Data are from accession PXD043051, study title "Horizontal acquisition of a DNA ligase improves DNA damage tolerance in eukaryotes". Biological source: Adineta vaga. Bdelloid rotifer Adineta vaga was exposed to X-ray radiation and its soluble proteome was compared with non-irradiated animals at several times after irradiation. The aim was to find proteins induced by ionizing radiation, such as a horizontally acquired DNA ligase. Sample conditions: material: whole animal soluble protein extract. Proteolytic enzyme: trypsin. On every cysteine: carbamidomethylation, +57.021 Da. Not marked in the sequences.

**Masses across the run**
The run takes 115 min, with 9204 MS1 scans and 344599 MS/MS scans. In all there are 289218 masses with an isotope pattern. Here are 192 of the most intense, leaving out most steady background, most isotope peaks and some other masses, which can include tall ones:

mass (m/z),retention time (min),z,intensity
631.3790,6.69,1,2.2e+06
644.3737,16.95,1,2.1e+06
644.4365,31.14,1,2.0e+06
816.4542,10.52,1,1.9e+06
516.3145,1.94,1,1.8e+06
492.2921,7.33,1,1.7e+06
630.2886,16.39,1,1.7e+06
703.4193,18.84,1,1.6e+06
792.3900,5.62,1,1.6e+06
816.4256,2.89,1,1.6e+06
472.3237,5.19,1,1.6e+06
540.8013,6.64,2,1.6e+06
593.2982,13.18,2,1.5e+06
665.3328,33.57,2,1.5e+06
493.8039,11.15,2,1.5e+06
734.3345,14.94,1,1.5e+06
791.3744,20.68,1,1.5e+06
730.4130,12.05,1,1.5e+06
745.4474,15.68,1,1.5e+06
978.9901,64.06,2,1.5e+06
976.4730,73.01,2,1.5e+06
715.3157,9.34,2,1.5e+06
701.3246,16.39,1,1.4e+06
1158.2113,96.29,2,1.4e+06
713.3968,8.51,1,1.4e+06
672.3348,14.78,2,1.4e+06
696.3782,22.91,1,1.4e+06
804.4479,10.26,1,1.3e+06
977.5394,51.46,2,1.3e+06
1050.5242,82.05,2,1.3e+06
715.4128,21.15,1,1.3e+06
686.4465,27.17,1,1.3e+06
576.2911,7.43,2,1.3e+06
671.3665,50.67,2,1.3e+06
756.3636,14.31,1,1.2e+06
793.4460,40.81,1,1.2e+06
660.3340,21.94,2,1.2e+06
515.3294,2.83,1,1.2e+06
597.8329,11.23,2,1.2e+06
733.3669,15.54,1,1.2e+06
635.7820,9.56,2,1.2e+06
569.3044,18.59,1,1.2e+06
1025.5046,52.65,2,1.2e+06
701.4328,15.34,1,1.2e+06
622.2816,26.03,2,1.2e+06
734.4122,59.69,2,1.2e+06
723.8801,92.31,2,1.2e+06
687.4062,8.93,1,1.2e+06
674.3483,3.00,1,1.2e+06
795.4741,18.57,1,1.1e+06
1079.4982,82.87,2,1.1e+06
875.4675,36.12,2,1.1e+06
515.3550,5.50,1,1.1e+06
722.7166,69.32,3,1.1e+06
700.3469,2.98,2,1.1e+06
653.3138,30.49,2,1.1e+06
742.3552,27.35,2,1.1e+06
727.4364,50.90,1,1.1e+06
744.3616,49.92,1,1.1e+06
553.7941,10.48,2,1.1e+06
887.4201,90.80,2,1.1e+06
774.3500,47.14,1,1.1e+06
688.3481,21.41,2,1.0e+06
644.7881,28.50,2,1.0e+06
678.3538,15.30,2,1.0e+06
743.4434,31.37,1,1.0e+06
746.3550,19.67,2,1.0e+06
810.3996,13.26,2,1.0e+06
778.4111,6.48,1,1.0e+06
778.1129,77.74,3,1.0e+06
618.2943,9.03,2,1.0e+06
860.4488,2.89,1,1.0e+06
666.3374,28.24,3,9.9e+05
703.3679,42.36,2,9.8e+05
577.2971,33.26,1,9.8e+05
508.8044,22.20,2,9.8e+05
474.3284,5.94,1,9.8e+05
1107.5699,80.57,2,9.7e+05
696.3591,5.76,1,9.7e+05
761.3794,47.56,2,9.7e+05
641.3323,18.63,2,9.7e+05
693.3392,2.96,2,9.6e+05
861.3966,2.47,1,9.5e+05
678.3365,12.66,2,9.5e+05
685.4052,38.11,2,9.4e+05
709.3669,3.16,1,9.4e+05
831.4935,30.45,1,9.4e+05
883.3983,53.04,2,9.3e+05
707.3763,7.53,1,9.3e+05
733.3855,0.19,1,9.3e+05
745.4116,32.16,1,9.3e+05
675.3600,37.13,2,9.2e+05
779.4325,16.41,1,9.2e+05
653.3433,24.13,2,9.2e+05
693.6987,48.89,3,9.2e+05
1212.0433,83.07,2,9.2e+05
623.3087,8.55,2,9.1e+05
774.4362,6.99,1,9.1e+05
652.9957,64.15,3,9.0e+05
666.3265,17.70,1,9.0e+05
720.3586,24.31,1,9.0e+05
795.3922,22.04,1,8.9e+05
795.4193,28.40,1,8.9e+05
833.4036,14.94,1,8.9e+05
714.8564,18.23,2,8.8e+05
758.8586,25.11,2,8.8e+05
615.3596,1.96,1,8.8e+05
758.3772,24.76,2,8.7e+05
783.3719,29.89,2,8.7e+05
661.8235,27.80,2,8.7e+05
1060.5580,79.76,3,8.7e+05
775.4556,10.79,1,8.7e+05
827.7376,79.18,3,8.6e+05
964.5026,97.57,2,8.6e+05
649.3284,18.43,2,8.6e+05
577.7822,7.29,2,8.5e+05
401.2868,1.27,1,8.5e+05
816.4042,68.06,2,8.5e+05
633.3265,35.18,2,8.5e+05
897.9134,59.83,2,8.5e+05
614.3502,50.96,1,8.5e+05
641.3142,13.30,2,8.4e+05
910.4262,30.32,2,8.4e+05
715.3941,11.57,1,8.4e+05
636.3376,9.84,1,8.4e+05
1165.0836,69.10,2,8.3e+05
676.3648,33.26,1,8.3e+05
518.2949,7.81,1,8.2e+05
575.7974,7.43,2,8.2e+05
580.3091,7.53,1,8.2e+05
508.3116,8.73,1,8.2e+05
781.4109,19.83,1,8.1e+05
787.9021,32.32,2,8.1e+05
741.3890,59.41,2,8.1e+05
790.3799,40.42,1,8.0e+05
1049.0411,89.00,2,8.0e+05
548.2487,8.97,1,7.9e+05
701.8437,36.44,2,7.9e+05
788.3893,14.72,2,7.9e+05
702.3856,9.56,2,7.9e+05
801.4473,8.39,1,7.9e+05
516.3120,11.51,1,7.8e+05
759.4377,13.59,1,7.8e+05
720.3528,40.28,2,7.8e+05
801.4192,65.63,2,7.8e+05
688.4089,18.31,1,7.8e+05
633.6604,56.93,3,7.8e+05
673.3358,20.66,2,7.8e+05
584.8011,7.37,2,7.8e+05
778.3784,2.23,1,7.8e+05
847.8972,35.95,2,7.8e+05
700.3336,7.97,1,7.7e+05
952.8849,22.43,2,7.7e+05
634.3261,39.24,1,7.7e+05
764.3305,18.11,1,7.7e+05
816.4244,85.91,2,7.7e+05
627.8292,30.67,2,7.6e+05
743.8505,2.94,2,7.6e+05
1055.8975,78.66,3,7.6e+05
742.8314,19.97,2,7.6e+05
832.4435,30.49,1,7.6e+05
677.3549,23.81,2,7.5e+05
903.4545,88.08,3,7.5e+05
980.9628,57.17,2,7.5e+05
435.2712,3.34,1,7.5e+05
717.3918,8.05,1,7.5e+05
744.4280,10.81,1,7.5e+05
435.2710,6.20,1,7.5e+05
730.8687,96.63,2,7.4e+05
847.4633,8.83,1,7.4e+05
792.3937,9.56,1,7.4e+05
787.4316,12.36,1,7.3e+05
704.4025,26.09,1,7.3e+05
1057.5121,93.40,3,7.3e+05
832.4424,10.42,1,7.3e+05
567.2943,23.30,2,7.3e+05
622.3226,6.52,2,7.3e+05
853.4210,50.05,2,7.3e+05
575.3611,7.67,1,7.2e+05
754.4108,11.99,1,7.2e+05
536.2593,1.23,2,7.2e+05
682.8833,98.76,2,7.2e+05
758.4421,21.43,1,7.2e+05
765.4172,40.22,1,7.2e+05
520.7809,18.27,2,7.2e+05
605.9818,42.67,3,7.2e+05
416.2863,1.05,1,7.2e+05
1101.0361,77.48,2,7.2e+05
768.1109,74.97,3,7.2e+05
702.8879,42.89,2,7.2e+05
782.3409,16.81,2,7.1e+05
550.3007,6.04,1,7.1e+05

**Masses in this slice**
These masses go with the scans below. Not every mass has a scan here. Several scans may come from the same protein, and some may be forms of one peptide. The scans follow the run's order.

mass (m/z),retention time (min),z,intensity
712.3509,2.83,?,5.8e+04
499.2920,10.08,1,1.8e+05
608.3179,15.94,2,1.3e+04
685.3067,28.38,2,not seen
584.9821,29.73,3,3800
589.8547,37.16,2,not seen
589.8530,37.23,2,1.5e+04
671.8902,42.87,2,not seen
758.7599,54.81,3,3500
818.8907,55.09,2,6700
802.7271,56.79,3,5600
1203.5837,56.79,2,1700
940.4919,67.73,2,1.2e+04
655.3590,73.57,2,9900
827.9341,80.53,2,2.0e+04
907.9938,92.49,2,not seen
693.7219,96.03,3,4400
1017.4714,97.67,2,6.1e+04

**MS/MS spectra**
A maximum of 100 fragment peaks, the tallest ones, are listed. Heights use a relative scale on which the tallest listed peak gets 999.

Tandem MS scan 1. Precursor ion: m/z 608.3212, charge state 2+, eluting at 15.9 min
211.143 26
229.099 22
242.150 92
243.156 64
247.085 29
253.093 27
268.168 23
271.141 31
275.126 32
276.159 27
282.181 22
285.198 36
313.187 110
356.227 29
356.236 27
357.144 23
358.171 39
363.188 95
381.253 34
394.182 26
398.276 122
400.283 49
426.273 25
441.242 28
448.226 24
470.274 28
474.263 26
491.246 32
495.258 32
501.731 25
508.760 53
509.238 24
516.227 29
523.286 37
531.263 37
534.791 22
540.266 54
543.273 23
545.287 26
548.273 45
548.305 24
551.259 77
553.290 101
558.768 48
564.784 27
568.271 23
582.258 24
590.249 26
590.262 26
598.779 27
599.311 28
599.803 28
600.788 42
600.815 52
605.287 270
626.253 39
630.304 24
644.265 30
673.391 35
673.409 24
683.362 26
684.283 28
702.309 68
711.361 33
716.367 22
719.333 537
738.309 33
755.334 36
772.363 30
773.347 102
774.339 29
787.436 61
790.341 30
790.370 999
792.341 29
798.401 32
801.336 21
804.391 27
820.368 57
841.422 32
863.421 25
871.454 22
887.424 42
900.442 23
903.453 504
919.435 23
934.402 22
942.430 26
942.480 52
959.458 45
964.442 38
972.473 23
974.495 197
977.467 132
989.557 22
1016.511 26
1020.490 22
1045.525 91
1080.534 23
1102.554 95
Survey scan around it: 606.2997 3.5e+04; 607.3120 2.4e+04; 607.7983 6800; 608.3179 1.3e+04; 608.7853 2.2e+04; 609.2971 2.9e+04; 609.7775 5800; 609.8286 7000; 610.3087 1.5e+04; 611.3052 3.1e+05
Annotation: 276.159 y2, 363.188 y3, 491.246 y4, 548.273 y5, 605.287 y6, 719.333 y7, 790.370 y8, 903.453 y9, 974.495 y10, 1045.525 y11, 1102.554 y12, 242.150 b3, 313.187 b4, 426.273 b5, 702.309 y7-NH3, 772.363 y8-H2O, 773.347 y8-NH3, 543.273 y12-NH3²⁺, 398.276 a5, 599.311 p-H2O²⁺, 599.803 p-NH3²⁺
Possible sequences:
1) LGAALANGGQSEK: confident, 99%

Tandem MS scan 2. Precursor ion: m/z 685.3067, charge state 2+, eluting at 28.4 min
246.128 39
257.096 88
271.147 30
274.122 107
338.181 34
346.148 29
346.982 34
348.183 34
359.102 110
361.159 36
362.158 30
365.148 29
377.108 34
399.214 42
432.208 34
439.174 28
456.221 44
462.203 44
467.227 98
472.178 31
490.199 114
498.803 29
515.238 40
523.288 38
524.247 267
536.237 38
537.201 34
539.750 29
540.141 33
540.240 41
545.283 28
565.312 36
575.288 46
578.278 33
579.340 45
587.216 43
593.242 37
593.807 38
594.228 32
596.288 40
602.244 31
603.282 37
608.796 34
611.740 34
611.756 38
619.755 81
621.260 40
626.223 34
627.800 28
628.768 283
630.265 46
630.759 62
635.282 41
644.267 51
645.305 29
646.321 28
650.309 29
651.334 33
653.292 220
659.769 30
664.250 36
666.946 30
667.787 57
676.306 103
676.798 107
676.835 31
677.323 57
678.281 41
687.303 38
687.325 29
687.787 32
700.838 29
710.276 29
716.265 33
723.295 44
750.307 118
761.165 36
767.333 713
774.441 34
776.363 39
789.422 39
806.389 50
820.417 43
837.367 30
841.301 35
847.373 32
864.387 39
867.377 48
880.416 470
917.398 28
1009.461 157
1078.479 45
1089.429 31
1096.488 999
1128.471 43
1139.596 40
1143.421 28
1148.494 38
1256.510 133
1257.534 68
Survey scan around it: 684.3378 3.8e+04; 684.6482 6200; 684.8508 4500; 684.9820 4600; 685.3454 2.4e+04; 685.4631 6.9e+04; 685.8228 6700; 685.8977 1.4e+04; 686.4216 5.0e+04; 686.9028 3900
Annotation: 338.181 y2, 467.227 y3, 524.247 y4, 653.292 y5, 767.333 y6, 880.416 y7, 1009.461 y8, 1096.488 y9, 1256.510 y10, 628.768 y10²⁺, 274.122 b2, 361.159 b3, 490.199 b4, 603.282 b5, 635.282 y5-H2O, 750.307 y6-NH3, 1078.479 y9-H2O, 539.750 y9-H2O²⁺, 540.240 y9-NH3²⁺, 619.755 y10-H2O²⁺, 246.128 a2, 462.203 a4, 575.288 a5, 676.306 p-H2O²⁺, 676.798 p-NH3²⁺
Possible sequences:
1) ICSELNEGEYR: confident, 99%

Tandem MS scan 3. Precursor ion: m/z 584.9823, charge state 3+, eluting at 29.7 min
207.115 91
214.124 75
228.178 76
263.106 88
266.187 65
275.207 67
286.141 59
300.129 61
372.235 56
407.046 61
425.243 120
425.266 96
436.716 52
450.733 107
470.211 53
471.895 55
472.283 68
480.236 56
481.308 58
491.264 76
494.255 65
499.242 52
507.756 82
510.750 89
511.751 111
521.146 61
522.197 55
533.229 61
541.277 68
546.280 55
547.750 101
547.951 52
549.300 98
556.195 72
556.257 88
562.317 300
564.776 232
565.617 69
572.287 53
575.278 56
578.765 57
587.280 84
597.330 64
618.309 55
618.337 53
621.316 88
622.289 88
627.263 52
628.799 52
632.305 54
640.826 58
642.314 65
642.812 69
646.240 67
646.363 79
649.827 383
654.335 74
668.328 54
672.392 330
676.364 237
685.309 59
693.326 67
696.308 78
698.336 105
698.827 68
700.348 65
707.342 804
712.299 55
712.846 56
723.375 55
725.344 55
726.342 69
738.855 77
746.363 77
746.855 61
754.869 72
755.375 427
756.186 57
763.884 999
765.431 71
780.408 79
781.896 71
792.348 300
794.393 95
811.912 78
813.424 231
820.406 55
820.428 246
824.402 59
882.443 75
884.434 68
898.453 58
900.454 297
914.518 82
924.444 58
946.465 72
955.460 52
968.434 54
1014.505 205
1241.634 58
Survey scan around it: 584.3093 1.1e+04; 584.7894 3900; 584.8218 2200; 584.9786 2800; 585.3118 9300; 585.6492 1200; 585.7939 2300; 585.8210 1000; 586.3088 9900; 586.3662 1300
Annotation: 425.266 y3, 562.317 y4, 676.364 y5, 813.424 y6, 900.454 y7, 450.733 y7²⁺, 1014.505 y8, 507.756 y8²⁺, 564.776 y9²⁺, 1241.634 y10, 621.316 y10²⁺, 649.827 y11²⁺, 707.342 y12²⁺, 471.895 y12³⁺, 763.884 y13²⁺, 820.428 y14²⁺, 882.443 y7-H2O, 499.242 y8-NH3²⁺, 556.257 y9-NH3²⁺, 640.826 y11-H2O²⁺, 698.336 y12-H2O²⁺, 698.827 y12-NH3²⁺, 754.869 y13-H2O²⁺, 755.375 y13-NH3²⁺, 811.912 y14-NH3²⁺, 286.141 int. LDG
Possible sequences:
1) LLLDGLNNSHNHHLR: confident, 99%

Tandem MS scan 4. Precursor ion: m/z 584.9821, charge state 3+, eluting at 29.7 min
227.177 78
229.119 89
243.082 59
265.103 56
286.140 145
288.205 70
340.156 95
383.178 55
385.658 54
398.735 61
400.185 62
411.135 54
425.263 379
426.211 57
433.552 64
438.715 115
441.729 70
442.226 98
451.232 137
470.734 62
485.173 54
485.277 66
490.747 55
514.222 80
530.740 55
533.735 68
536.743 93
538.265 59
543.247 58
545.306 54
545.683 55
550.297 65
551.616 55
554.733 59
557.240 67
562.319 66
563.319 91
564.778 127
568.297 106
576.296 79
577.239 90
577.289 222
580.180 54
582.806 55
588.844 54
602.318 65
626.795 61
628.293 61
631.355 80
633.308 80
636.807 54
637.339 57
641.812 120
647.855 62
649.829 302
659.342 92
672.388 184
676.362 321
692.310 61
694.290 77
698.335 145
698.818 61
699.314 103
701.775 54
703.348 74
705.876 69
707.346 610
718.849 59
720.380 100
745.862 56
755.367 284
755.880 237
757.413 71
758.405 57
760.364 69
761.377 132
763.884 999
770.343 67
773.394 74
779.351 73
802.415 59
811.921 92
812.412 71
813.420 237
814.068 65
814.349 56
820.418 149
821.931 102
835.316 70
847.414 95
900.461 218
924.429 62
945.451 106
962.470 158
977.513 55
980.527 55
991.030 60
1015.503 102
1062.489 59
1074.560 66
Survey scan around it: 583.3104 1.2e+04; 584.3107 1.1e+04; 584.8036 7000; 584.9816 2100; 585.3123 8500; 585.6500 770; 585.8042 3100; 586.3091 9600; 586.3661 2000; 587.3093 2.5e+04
Same precursor as scan 3 and at about the same time. The peaks in common include that scan's y5, y6, y7, y9²⁺, y11²⁺, y12²⁺, y13²⁺ and y14²⁺.
Annotation: 288.205 y2, 425.263 y3, 562.319 y4, 676.362 y5, 813.420 y6, 900.461 y7, 564.778 y9²⁺, 649.829 y11²⁺, 707.346 y12²⁺, 763.884 y13²⁺, 820.418 y14²⁺, 227.177 b2, 659.342 y5-NH3, 441.729 y7-H2O²⁺, 442.226 y7-NH3²⁺, 698.335 y12-H2O²⁺, 698.818 y12-NH3²⁺, 755.367 y13-NH3²⁺, 811.921 y14-NH3²⁺, 229.119 int. LD, 286.140 int. LDG, 400.185 int. DGLN, 699.314 y12-NH3²⁺ 13C
Possible sequences:
1) LLLDGLNNSHNHHLR: confident, 99%

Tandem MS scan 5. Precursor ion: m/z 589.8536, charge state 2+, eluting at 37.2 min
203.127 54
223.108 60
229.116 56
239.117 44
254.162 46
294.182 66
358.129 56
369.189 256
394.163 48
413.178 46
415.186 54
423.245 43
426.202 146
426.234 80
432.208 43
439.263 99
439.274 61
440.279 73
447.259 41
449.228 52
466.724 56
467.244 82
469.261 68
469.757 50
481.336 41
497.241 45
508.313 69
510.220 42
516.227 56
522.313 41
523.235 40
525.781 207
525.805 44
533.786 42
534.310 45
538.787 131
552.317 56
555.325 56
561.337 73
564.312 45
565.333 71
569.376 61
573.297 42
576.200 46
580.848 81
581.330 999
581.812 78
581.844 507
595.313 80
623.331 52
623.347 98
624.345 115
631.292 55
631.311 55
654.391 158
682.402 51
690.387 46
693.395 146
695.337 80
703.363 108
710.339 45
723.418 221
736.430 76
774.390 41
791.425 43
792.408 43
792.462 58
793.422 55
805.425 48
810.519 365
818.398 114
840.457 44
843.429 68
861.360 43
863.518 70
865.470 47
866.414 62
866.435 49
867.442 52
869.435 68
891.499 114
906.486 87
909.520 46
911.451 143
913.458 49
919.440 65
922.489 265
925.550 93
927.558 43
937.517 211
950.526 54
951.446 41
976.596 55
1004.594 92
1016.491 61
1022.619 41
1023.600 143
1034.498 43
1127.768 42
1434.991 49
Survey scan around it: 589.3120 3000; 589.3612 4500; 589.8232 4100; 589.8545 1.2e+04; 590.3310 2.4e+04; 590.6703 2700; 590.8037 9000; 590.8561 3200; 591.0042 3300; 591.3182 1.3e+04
Annotation: 569.376 y5, 810.519 y7, 925.550 y8, 1022.619 y9, 254.162 b2, 369.189 b3, 497.241 b4, 723.418 b6, 891.499 b8, 1004.594 b9, 439.263 y4-NH3, 976.596 a9, 580.848 p-H2O²⁺, 581.330 p-NH3²⁺
Possible sequences:
1) RPDQLIPAIR: confident, 99%
Apparently also in the isolation window: EKGEIDTLFK, charge 2, m/z 590.32; its peaks: 294.182 y2, 508.313 y4, 736.430 y6, 865.470 y7, 922.489 y8

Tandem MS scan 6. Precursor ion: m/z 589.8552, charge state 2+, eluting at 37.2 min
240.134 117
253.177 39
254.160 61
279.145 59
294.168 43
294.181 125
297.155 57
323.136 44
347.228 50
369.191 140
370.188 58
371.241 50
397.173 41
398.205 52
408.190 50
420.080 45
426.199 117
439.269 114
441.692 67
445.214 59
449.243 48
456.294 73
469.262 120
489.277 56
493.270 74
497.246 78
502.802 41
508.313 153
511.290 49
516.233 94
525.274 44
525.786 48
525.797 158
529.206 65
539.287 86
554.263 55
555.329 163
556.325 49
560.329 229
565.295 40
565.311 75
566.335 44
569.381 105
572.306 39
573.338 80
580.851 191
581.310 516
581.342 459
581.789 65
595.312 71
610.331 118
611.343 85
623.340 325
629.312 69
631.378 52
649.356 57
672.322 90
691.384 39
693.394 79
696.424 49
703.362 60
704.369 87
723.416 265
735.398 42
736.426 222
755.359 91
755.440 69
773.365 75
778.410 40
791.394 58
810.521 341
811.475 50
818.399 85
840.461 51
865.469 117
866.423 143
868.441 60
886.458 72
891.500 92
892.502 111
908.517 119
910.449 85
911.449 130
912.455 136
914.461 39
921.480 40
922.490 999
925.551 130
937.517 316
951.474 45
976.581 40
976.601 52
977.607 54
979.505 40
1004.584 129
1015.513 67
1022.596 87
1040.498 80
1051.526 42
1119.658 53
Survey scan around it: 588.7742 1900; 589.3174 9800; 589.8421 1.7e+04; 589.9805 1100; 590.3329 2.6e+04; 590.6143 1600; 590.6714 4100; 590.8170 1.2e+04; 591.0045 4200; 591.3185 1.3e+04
The same precursor as scan 5 and at about the same time. Shared peaks include that scan's b4, b6, b8, b9, y5, y7, y8 and y9.
Annotation: 456.294 y4, 569.381 y5, 810.521 y7, 925.551 y8, 1022.596 y9, 254.160 b2, 369.191 b3, 497.246 b4, 610.331 b5, 723.416 b6, 891.500 b8, 1004.584 b9, 502.802 b9²⁺, 439.269 y4-NH3, 908.517 y8-NH3, 297.155 b5-NH3²⁺, 976.601 a9, 580.851 p-H2O²⁺, 581.342 p-NH3²⁺, 977.607 a9 13C
Possible sequences:
1) RPDQLIPAIR: confident, 99%
Apparently also in the isolation window: EKGEIDTLFK, charge 2, m/z 590.32; its peaks: 294.181 y2, 508.313 y4, 623.340 y5, 672.322 b6, 736.426 y6, 773.365 b7, 865.469 y7, 886.458 b8, 922.490 y8

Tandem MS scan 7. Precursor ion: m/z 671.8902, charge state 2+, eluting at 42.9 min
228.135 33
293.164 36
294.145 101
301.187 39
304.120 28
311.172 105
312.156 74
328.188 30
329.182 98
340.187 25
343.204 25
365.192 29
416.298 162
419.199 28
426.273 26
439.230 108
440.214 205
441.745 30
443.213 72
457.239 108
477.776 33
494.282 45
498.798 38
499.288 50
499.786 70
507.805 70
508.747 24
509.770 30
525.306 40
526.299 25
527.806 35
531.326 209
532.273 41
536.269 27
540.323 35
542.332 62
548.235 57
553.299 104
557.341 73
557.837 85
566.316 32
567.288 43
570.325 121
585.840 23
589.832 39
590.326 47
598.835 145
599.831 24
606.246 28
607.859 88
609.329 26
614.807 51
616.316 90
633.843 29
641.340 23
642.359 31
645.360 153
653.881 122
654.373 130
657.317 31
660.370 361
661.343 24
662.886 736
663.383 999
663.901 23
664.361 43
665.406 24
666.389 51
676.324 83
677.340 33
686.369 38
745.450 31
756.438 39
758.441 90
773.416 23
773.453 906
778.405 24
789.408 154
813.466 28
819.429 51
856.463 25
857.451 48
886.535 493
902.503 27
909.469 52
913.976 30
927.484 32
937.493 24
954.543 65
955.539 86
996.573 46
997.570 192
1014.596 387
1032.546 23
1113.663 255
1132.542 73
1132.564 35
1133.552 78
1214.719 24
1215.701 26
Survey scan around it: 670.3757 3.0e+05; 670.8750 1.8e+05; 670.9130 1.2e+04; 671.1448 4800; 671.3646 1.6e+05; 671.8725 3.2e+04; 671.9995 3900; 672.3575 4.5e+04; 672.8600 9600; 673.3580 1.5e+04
Annotation: 416.298 y3, 531.326 y4, 660.370 y5, 773.453 y6, 886.535 y7, 1014.596 y8, 507.805 y8²⁺, 1113.663 y9, 557.341 y9²⁺, 1214.719 y10, 607.859 y10²⁺, 329.182 b3, 457.239 b4, 570.325 b5, 927.484 b8, 598.835 b10²⁺, 642.359 y5-H2O, 997.570 y8-NH3, 498.798 y8-H2O²⁺, 499.288 y8-NH3²⁺, 311.172 b3-H2O, 312.156 b3-NH3, 439.230 b4-H2O, 440.214 b4-NH3, 553.299 b5-NH3, 666.389 b6-NH3, 909.469 b8-H2O, 589.832 b10-H2O²⁺, 590.326 b10-NH3²⁺, 301.187 a3, 542.332 a5, 662.886 p-H2O²⁺, 228.135 int. VQ, 663.383 p-H2O²⁺ 13C
Possible sequences:
1) QTVQILEDLRK: confident, 99%

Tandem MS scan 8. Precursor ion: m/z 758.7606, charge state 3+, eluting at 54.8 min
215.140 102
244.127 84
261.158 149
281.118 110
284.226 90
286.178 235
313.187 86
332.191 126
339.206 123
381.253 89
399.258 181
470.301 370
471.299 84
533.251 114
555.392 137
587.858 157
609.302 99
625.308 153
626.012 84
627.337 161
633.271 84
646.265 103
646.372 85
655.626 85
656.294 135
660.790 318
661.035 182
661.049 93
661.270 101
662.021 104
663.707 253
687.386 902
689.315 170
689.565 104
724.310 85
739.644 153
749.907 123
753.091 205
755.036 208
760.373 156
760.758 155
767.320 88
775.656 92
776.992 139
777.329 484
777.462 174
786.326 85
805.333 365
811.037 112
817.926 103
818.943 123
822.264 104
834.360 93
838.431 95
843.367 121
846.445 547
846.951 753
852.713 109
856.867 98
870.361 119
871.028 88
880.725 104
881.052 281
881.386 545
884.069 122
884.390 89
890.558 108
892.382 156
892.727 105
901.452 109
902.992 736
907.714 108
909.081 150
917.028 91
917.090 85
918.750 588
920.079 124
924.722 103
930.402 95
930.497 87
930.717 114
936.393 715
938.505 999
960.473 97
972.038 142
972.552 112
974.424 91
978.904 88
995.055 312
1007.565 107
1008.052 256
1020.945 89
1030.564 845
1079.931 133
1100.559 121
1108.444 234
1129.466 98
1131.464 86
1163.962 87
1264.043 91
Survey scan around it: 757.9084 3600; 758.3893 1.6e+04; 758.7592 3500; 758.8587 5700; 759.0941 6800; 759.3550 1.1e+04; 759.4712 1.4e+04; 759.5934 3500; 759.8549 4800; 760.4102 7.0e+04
Annotation: 261.158 y2, 332.191 y3, 1100.559 y10, 817.926 y14²⁺, 846.445 y15²⁺, 902.992 y16²⁺, 938.505 y17²⁺, 995.055 y18²⁺, 663.707 y18³⁺, 1030.564 y19²⁺, 215.140 b2, 286.178 b3, 399.258 b4, 470.301 b5, 777.462 b8, 890.558 b9, 587.858 b11²⁺, 972.038 b18²⁺, 1007.565 b19²⁺, 244.127 y2-NH3, 381.253 b4-H2O, 753.091 p-NH3³⁺, 846.951 y15²⁺ 13C
Possible sequences:
1) TLAIAIGHLQRPDLEQSVANK: confident, 99%

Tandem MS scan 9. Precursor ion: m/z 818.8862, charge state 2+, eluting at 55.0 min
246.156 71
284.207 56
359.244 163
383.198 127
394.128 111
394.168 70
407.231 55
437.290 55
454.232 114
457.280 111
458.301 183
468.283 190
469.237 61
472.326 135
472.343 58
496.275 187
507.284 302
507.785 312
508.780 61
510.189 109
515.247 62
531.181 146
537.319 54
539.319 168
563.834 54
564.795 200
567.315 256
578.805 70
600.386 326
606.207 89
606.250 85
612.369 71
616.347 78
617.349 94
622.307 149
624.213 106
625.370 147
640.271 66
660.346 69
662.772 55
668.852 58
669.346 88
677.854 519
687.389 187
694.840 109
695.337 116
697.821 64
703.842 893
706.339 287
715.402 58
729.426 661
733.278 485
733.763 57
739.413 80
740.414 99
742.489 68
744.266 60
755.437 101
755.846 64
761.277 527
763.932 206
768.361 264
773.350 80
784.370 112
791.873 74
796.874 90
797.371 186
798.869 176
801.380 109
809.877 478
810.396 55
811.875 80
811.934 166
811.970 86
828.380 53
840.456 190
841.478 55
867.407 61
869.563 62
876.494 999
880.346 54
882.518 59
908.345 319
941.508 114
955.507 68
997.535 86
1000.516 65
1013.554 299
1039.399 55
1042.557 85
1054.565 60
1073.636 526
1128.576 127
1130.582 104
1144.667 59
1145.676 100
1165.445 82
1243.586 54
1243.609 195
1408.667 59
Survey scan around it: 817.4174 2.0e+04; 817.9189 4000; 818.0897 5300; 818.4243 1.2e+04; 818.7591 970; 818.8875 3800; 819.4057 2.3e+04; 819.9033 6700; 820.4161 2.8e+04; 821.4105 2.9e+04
Annotation: 246.156 y2, 359.244 y3, 472.326 y4, 600.386 y5, 729.426 y6, 876.494 y7, 1013.554 y8, 507.284 y8²⁺, 1128.576 y9, 564.795 y9²⁺, 1243.609 y10, 622.307 y10²⁺, 703.842 y11²⁺, 768.361 y12²⁺, 394.168 b3, 624.213 b5, 761.277 b6, 908.345 b7, 1165.445 b9, 694.840 y11-H2O²⁺, 695.337 y11-NH3²⁺, 606.207 b5-H2O, 510.189 b8-H2O²⁺, 733.278 a6, 880.346 a7, 809.877 p-H2O²⁺, 394.128 int. YDD, 531.181 int. YDDH, 507.785 y8²⁺ 13C
Possible sequences:
1) TEYDDHFEQLLAR: confident, 99%

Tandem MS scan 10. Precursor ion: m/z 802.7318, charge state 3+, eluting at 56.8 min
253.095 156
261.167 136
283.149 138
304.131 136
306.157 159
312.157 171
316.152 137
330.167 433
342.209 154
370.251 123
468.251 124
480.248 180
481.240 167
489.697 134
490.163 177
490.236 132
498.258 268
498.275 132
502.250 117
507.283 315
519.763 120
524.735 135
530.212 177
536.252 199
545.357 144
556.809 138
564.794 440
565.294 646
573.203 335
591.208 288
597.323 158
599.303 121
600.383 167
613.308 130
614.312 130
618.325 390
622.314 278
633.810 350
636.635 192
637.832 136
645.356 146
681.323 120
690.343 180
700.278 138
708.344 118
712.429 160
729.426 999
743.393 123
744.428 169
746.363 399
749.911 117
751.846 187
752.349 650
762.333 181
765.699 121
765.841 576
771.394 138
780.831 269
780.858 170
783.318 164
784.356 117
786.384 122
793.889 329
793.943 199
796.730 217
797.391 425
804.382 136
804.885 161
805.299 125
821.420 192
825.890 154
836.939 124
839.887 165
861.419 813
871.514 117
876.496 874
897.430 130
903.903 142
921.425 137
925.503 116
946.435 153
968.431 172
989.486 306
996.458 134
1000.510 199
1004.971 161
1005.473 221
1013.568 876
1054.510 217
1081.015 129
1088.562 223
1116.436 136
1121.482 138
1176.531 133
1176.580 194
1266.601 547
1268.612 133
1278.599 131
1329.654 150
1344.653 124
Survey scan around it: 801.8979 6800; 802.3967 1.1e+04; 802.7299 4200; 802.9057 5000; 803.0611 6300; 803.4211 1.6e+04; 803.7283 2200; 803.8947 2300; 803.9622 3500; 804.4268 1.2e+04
Relative to scan 9, this peptide measures about 769.42 Da heavier. Shared peaks include scan 9's y5, y6, y7, y8, y8²⁺, y9²⁺ and y10²⁺.
Annotation: 600.383 y5, 729.426 y6, 876.496 y7, 1013.568 y8, 507.283 y8²⁺, 564.794 y9²⁺, 622.314 y10²⁺, 1004.971 y16²⁺, 1054.510 y17²⁺, 614.312 b6, 1000.510 b9, 1278.599 b11, 765.841 b13²⁺, 903.903 b15²⁺, 1081.015 b18²⁺, 342.209 y3-NH3, 498.275 y8-H2O²⁺, 613.308 y10-H2O²⁺, 996.458 y16-NH3²⁺, 796.730 p-H2O³⁺, 316.152 int. VTD, 1005.473 y16²⁺ 13C
Possible sequences:
1) LGQVTDRTEYDDHFEQLLAR: confident, 99%
Apparently also in the isolation window: MQDDTPTAVDLIER, charge 2, m/z 802.39; its peaks: 490.163 b4, 591.208 b5, 645.356 y5, 744.428 y6

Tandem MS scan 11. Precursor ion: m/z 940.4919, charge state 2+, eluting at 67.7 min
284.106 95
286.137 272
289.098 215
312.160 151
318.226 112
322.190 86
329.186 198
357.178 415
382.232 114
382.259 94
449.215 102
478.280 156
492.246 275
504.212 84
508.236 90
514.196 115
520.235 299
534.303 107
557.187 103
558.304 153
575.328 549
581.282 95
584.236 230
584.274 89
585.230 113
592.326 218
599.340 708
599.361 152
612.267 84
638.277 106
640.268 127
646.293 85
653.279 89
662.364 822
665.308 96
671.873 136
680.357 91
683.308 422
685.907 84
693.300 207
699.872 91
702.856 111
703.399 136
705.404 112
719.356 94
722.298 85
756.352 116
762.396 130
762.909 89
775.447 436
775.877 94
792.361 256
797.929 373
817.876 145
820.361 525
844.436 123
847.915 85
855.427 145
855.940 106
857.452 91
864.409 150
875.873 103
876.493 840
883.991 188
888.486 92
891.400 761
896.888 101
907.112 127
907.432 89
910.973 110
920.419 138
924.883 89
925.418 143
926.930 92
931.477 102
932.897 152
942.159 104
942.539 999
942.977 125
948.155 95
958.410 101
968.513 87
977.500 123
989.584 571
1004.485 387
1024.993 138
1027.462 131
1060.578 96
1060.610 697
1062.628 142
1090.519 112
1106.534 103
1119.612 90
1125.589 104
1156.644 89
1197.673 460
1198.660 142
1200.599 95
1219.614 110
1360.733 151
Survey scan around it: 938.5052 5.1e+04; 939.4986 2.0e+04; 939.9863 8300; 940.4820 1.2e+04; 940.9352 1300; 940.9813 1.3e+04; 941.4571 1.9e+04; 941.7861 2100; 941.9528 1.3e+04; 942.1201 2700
Annotation: 478.280 y4, 575.328 y5, 662.364 y6, 775.447 y7, 876.493 y8, 989.584 y9, 1060.610 y10, 1197.673 y11, 599.340 y11²⁺, 1360.733 y12, 762.396 y13²⁺, 797.929 y14²⁺, 855.427 y15²⁺, 286.137 b3, 357.178 b4, 520.235 b5, 683.308 b6, 820.361 b7, 891.400 b8, 1004.485 b9, 558.304 y5-NH3, 671.873 y12-H2O²⁺, 1200.599 b11-H2O, 844.436 b16-H2O²⁺, 492.246 a5, 931.477 p-H2O²⁺, 322.190 int. HAL
Possible sequences:
1) AVDAYYHALTLSPGFVR: confident, 99%

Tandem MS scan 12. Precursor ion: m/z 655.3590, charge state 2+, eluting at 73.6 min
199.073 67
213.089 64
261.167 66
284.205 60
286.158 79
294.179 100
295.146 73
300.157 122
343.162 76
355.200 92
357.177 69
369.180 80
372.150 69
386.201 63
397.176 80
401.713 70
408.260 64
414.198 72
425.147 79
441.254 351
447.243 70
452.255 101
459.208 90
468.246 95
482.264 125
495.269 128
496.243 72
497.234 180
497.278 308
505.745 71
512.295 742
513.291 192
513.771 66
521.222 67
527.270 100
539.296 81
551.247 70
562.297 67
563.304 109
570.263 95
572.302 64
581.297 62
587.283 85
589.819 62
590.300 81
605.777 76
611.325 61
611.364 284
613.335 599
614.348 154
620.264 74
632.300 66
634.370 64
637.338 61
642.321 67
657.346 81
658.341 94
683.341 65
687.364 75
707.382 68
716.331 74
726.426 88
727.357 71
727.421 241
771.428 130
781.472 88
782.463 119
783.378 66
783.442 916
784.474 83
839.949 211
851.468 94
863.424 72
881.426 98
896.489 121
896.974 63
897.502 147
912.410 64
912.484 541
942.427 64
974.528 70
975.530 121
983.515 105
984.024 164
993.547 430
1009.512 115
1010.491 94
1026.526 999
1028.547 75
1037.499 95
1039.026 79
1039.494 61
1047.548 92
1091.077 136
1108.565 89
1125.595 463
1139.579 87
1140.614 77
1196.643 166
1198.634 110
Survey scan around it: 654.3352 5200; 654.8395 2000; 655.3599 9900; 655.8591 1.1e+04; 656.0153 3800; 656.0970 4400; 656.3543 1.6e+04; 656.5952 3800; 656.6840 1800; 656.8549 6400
Annotation: 294.179 y2, 441.254 y3, 512.295 y4, 613.335 y5, 726.426 y6, 783.442 y7, 912.484 y8, 1026.526 y9, 513.771 y9²⁺, 1125.595 y10, 563.304 y10²⁺, 1196.643 y11, 495.269 y4-NH3, 355.200 y6-NH3²⁺, 1009.512 y9-NH3, 1108.565 y10-NH3, 589.819 y11-H2O²⁺, 590.300 y11-NH3²⁺, 851.468 b9-H2O, 295.146 int. FF, 300.157 int. EGL, 343.162 int. VNE, 414.198 int. AVNE
Possible sequences:
1) IAVNEGLTAFFK: confident, 99%

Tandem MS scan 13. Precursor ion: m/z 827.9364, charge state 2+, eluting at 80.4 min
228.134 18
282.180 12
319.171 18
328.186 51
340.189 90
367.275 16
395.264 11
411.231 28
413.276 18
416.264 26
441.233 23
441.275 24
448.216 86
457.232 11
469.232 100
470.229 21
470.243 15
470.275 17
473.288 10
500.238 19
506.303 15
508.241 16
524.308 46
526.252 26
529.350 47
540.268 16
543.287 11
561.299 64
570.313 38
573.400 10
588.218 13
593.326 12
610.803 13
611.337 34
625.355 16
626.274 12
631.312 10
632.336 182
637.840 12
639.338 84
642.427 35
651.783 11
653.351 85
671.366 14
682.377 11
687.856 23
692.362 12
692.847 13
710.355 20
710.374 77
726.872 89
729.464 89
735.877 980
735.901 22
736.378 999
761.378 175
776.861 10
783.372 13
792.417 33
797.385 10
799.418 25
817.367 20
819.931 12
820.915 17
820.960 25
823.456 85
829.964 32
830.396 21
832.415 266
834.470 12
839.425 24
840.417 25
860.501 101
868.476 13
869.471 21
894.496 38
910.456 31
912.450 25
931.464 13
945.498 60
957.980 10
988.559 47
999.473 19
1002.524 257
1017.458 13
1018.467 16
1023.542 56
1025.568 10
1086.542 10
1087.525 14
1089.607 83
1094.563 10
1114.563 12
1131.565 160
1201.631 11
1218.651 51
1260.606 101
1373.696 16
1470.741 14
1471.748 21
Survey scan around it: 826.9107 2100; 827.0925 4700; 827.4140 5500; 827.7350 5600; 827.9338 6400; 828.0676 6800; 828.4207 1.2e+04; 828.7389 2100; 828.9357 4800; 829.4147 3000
Annotation: no ion series assigned
Possible sequences: unassigned

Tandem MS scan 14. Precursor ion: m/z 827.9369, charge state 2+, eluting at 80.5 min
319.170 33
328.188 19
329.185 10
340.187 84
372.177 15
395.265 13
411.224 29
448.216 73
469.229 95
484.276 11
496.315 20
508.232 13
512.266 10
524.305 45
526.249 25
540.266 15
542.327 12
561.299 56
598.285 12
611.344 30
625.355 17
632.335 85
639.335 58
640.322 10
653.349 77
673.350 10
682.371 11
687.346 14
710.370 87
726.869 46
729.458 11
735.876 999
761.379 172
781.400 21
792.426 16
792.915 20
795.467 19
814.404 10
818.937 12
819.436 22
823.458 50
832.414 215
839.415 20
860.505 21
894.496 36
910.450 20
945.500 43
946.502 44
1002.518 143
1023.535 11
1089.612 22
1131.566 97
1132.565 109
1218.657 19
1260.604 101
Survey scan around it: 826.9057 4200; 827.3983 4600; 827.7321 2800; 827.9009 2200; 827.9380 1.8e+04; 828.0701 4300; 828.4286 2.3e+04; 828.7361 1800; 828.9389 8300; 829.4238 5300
Annotation: no ion series assigned
Possible sequences: no peptide assigned

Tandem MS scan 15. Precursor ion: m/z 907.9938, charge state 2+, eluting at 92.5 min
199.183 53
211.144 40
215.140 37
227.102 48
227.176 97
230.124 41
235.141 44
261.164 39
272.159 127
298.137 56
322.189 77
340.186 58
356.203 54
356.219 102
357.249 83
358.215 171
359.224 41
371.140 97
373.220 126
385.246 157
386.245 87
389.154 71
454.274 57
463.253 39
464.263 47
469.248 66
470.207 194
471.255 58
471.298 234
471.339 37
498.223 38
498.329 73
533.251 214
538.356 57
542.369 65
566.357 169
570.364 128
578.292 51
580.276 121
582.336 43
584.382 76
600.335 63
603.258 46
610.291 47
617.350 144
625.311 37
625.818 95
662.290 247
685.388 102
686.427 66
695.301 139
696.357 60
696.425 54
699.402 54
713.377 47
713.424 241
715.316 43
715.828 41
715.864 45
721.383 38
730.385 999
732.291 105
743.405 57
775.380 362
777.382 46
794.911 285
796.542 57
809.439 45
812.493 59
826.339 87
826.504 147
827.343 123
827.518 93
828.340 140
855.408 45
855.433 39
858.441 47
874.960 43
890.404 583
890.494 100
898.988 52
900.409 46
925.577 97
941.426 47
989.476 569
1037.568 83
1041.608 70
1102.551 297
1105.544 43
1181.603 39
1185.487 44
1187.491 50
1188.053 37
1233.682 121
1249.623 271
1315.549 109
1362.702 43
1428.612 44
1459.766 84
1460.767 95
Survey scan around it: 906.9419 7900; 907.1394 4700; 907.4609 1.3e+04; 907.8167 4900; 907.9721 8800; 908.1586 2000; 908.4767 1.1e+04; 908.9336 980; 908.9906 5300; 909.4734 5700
Annotation: 373.220 y3, 533.251 y4, 662.290 y5, 775.380 y6, 890.404 y7, 989.476 y8, 1102.551 y9, 1249.623 y10, 625.311 y10²⁺, 1362.702 y11, 1459.766 y12, 730.385 y12²⁺, 794.911 y13²⁺, 227.176 b2, 356.219 b3, 566.357 b5, 713.424 b6, 826.504 b7, 925.577 b8, 721.383 y12-H2O²⁺, 199.183 a2, 898.988 p-H2O²⁺, 211.144 int. PI, 227.102 int. EP, 340.186 int. LEP, 358.215 int. PIF, 471.298 int. PIFL, 570.364 int. PIFLV, 685.388 int. PIFLVD, 1460.767 y12 13C
Possible sequences:
1) LLEPIFLVDIECPTR: confident, 99%

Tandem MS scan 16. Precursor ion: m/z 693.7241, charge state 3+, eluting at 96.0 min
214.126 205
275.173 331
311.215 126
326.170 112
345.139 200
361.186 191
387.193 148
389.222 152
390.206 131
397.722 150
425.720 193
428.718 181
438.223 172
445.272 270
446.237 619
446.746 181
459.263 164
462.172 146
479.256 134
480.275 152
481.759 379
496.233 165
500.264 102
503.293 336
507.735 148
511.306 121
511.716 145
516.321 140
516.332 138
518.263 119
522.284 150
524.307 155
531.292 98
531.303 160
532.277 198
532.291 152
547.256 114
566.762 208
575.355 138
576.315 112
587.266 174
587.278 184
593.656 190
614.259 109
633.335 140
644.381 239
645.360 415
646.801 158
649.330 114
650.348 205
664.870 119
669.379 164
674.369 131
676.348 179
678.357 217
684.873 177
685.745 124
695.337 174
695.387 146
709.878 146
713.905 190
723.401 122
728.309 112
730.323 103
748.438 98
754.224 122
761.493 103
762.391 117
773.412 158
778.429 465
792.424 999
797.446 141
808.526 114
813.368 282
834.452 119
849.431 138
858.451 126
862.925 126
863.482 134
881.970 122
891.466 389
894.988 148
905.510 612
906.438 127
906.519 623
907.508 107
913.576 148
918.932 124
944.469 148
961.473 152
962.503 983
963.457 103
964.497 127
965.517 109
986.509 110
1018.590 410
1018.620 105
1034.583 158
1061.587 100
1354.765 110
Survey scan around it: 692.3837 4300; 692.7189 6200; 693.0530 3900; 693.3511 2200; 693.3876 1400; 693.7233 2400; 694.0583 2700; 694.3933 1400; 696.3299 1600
Annotation: 275.173 y2, 445.272 y4, 516.321 y5, 645.360 y6, 792.424 y7, 905.510 y8, 1018.590 y9, 678.357 b6, 389.222 b7²⁺, 891.466 b8, 446.237 b8²⁺, 962.503 b9, 481.759 b9²⁺, 1061.587 b10, 531.292 b10²⁺, 644.381 b12²⁺, 547.256 b5-H2O, 522.284 b10-H2O²⁺, 773.412 b14-H2O²⁺, 390.206 int. LFE, 906.519 y8 13C
Possible sequences:
1) LQAHDIVNAVLLFEAAVQK: confident, 99%

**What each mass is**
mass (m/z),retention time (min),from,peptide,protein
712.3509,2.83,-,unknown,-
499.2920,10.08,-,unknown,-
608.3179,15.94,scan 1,LGAALANGGQSEK,Peroxisomal targeting signal 1 receptor (A0A816EK64)
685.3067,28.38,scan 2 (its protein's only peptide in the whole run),ICSELNEGEYR,Homeobox domain-containing protein (A0A815FLW1) (rests on one peptide)
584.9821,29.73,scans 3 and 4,LLLDGLNNSHNHHLR,Endophilin-A (A0A814AZY4)
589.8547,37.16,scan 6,RPDQLIPAIR,Tr-type G domain-containing protein (A0A816GB00)
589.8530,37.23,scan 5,RPDQLIPAIR,Tr-type G domain-containing protein (A0A816GB00)
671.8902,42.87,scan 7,QTVQILEDLRK,Endophilin-A (A0A814AZY4)
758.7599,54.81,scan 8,TLAIAIGHLQRPDLEQSVANK,Peroxisomal targeting signal 1 receptor (A0A816EK64)
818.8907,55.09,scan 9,TEYDDHFEQLLAR,Endophilin-A (A0A814AZY4)
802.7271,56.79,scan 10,LGQVTDRTEYDDHFEQLLAR,Endophilin-A (A0A814AZY4)
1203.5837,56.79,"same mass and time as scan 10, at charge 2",LGQVTDRTEYDDHFEQLLAR,Endophilin-A (A0A814AZY4)
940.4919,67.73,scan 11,AVDAYYHALTLSPGFVR,Peroxisomal targeting signal 1 receptor (A0A816EK64)
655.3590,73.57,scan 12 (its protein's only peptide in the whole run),IAVNEGLTAFFK,ADP/ATP translocase (A0A813SL43) (rests on one peptide)
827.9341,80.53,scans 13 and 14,unknown,-
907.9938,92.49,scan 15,LLEPIFLVDIECPTR,Tr-type G domain-containing protein (A0A816GB00)
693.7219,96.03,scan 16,LQAHDIVNAVLLFEAAVQK,Peroxisomal targeting signal 1 receptor (A0A816EK64)
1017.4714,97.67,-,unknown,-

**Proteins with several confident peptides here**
- Scans 1, 8, 11 and 16: 4 peptides of Peroxisomal targeting signal 1 receptor (XAT740_LOCUS54551, A0A816EK64, Adineta ricciae). These scans cover residues 335-353, 511-540 and 589-609 of its 621 residues.
- Scans 3, 4, 7, 9 and 10: 4 peptides of Endophilin-A (XAT740_LOCUS9106, A0A814AZY4, Adineta ricciae). These scans cover residues 23-42, 211-225 and 240-250 of its 348 residues.
- Scans 5, 6 and 15: 2 peptides of Tr-type G domain-containing protein (XAT740_LOCUS59018, A0A816GB00, Adineta ricciae). These scans cover residues 629-638 and 652-666 of its 668 residues.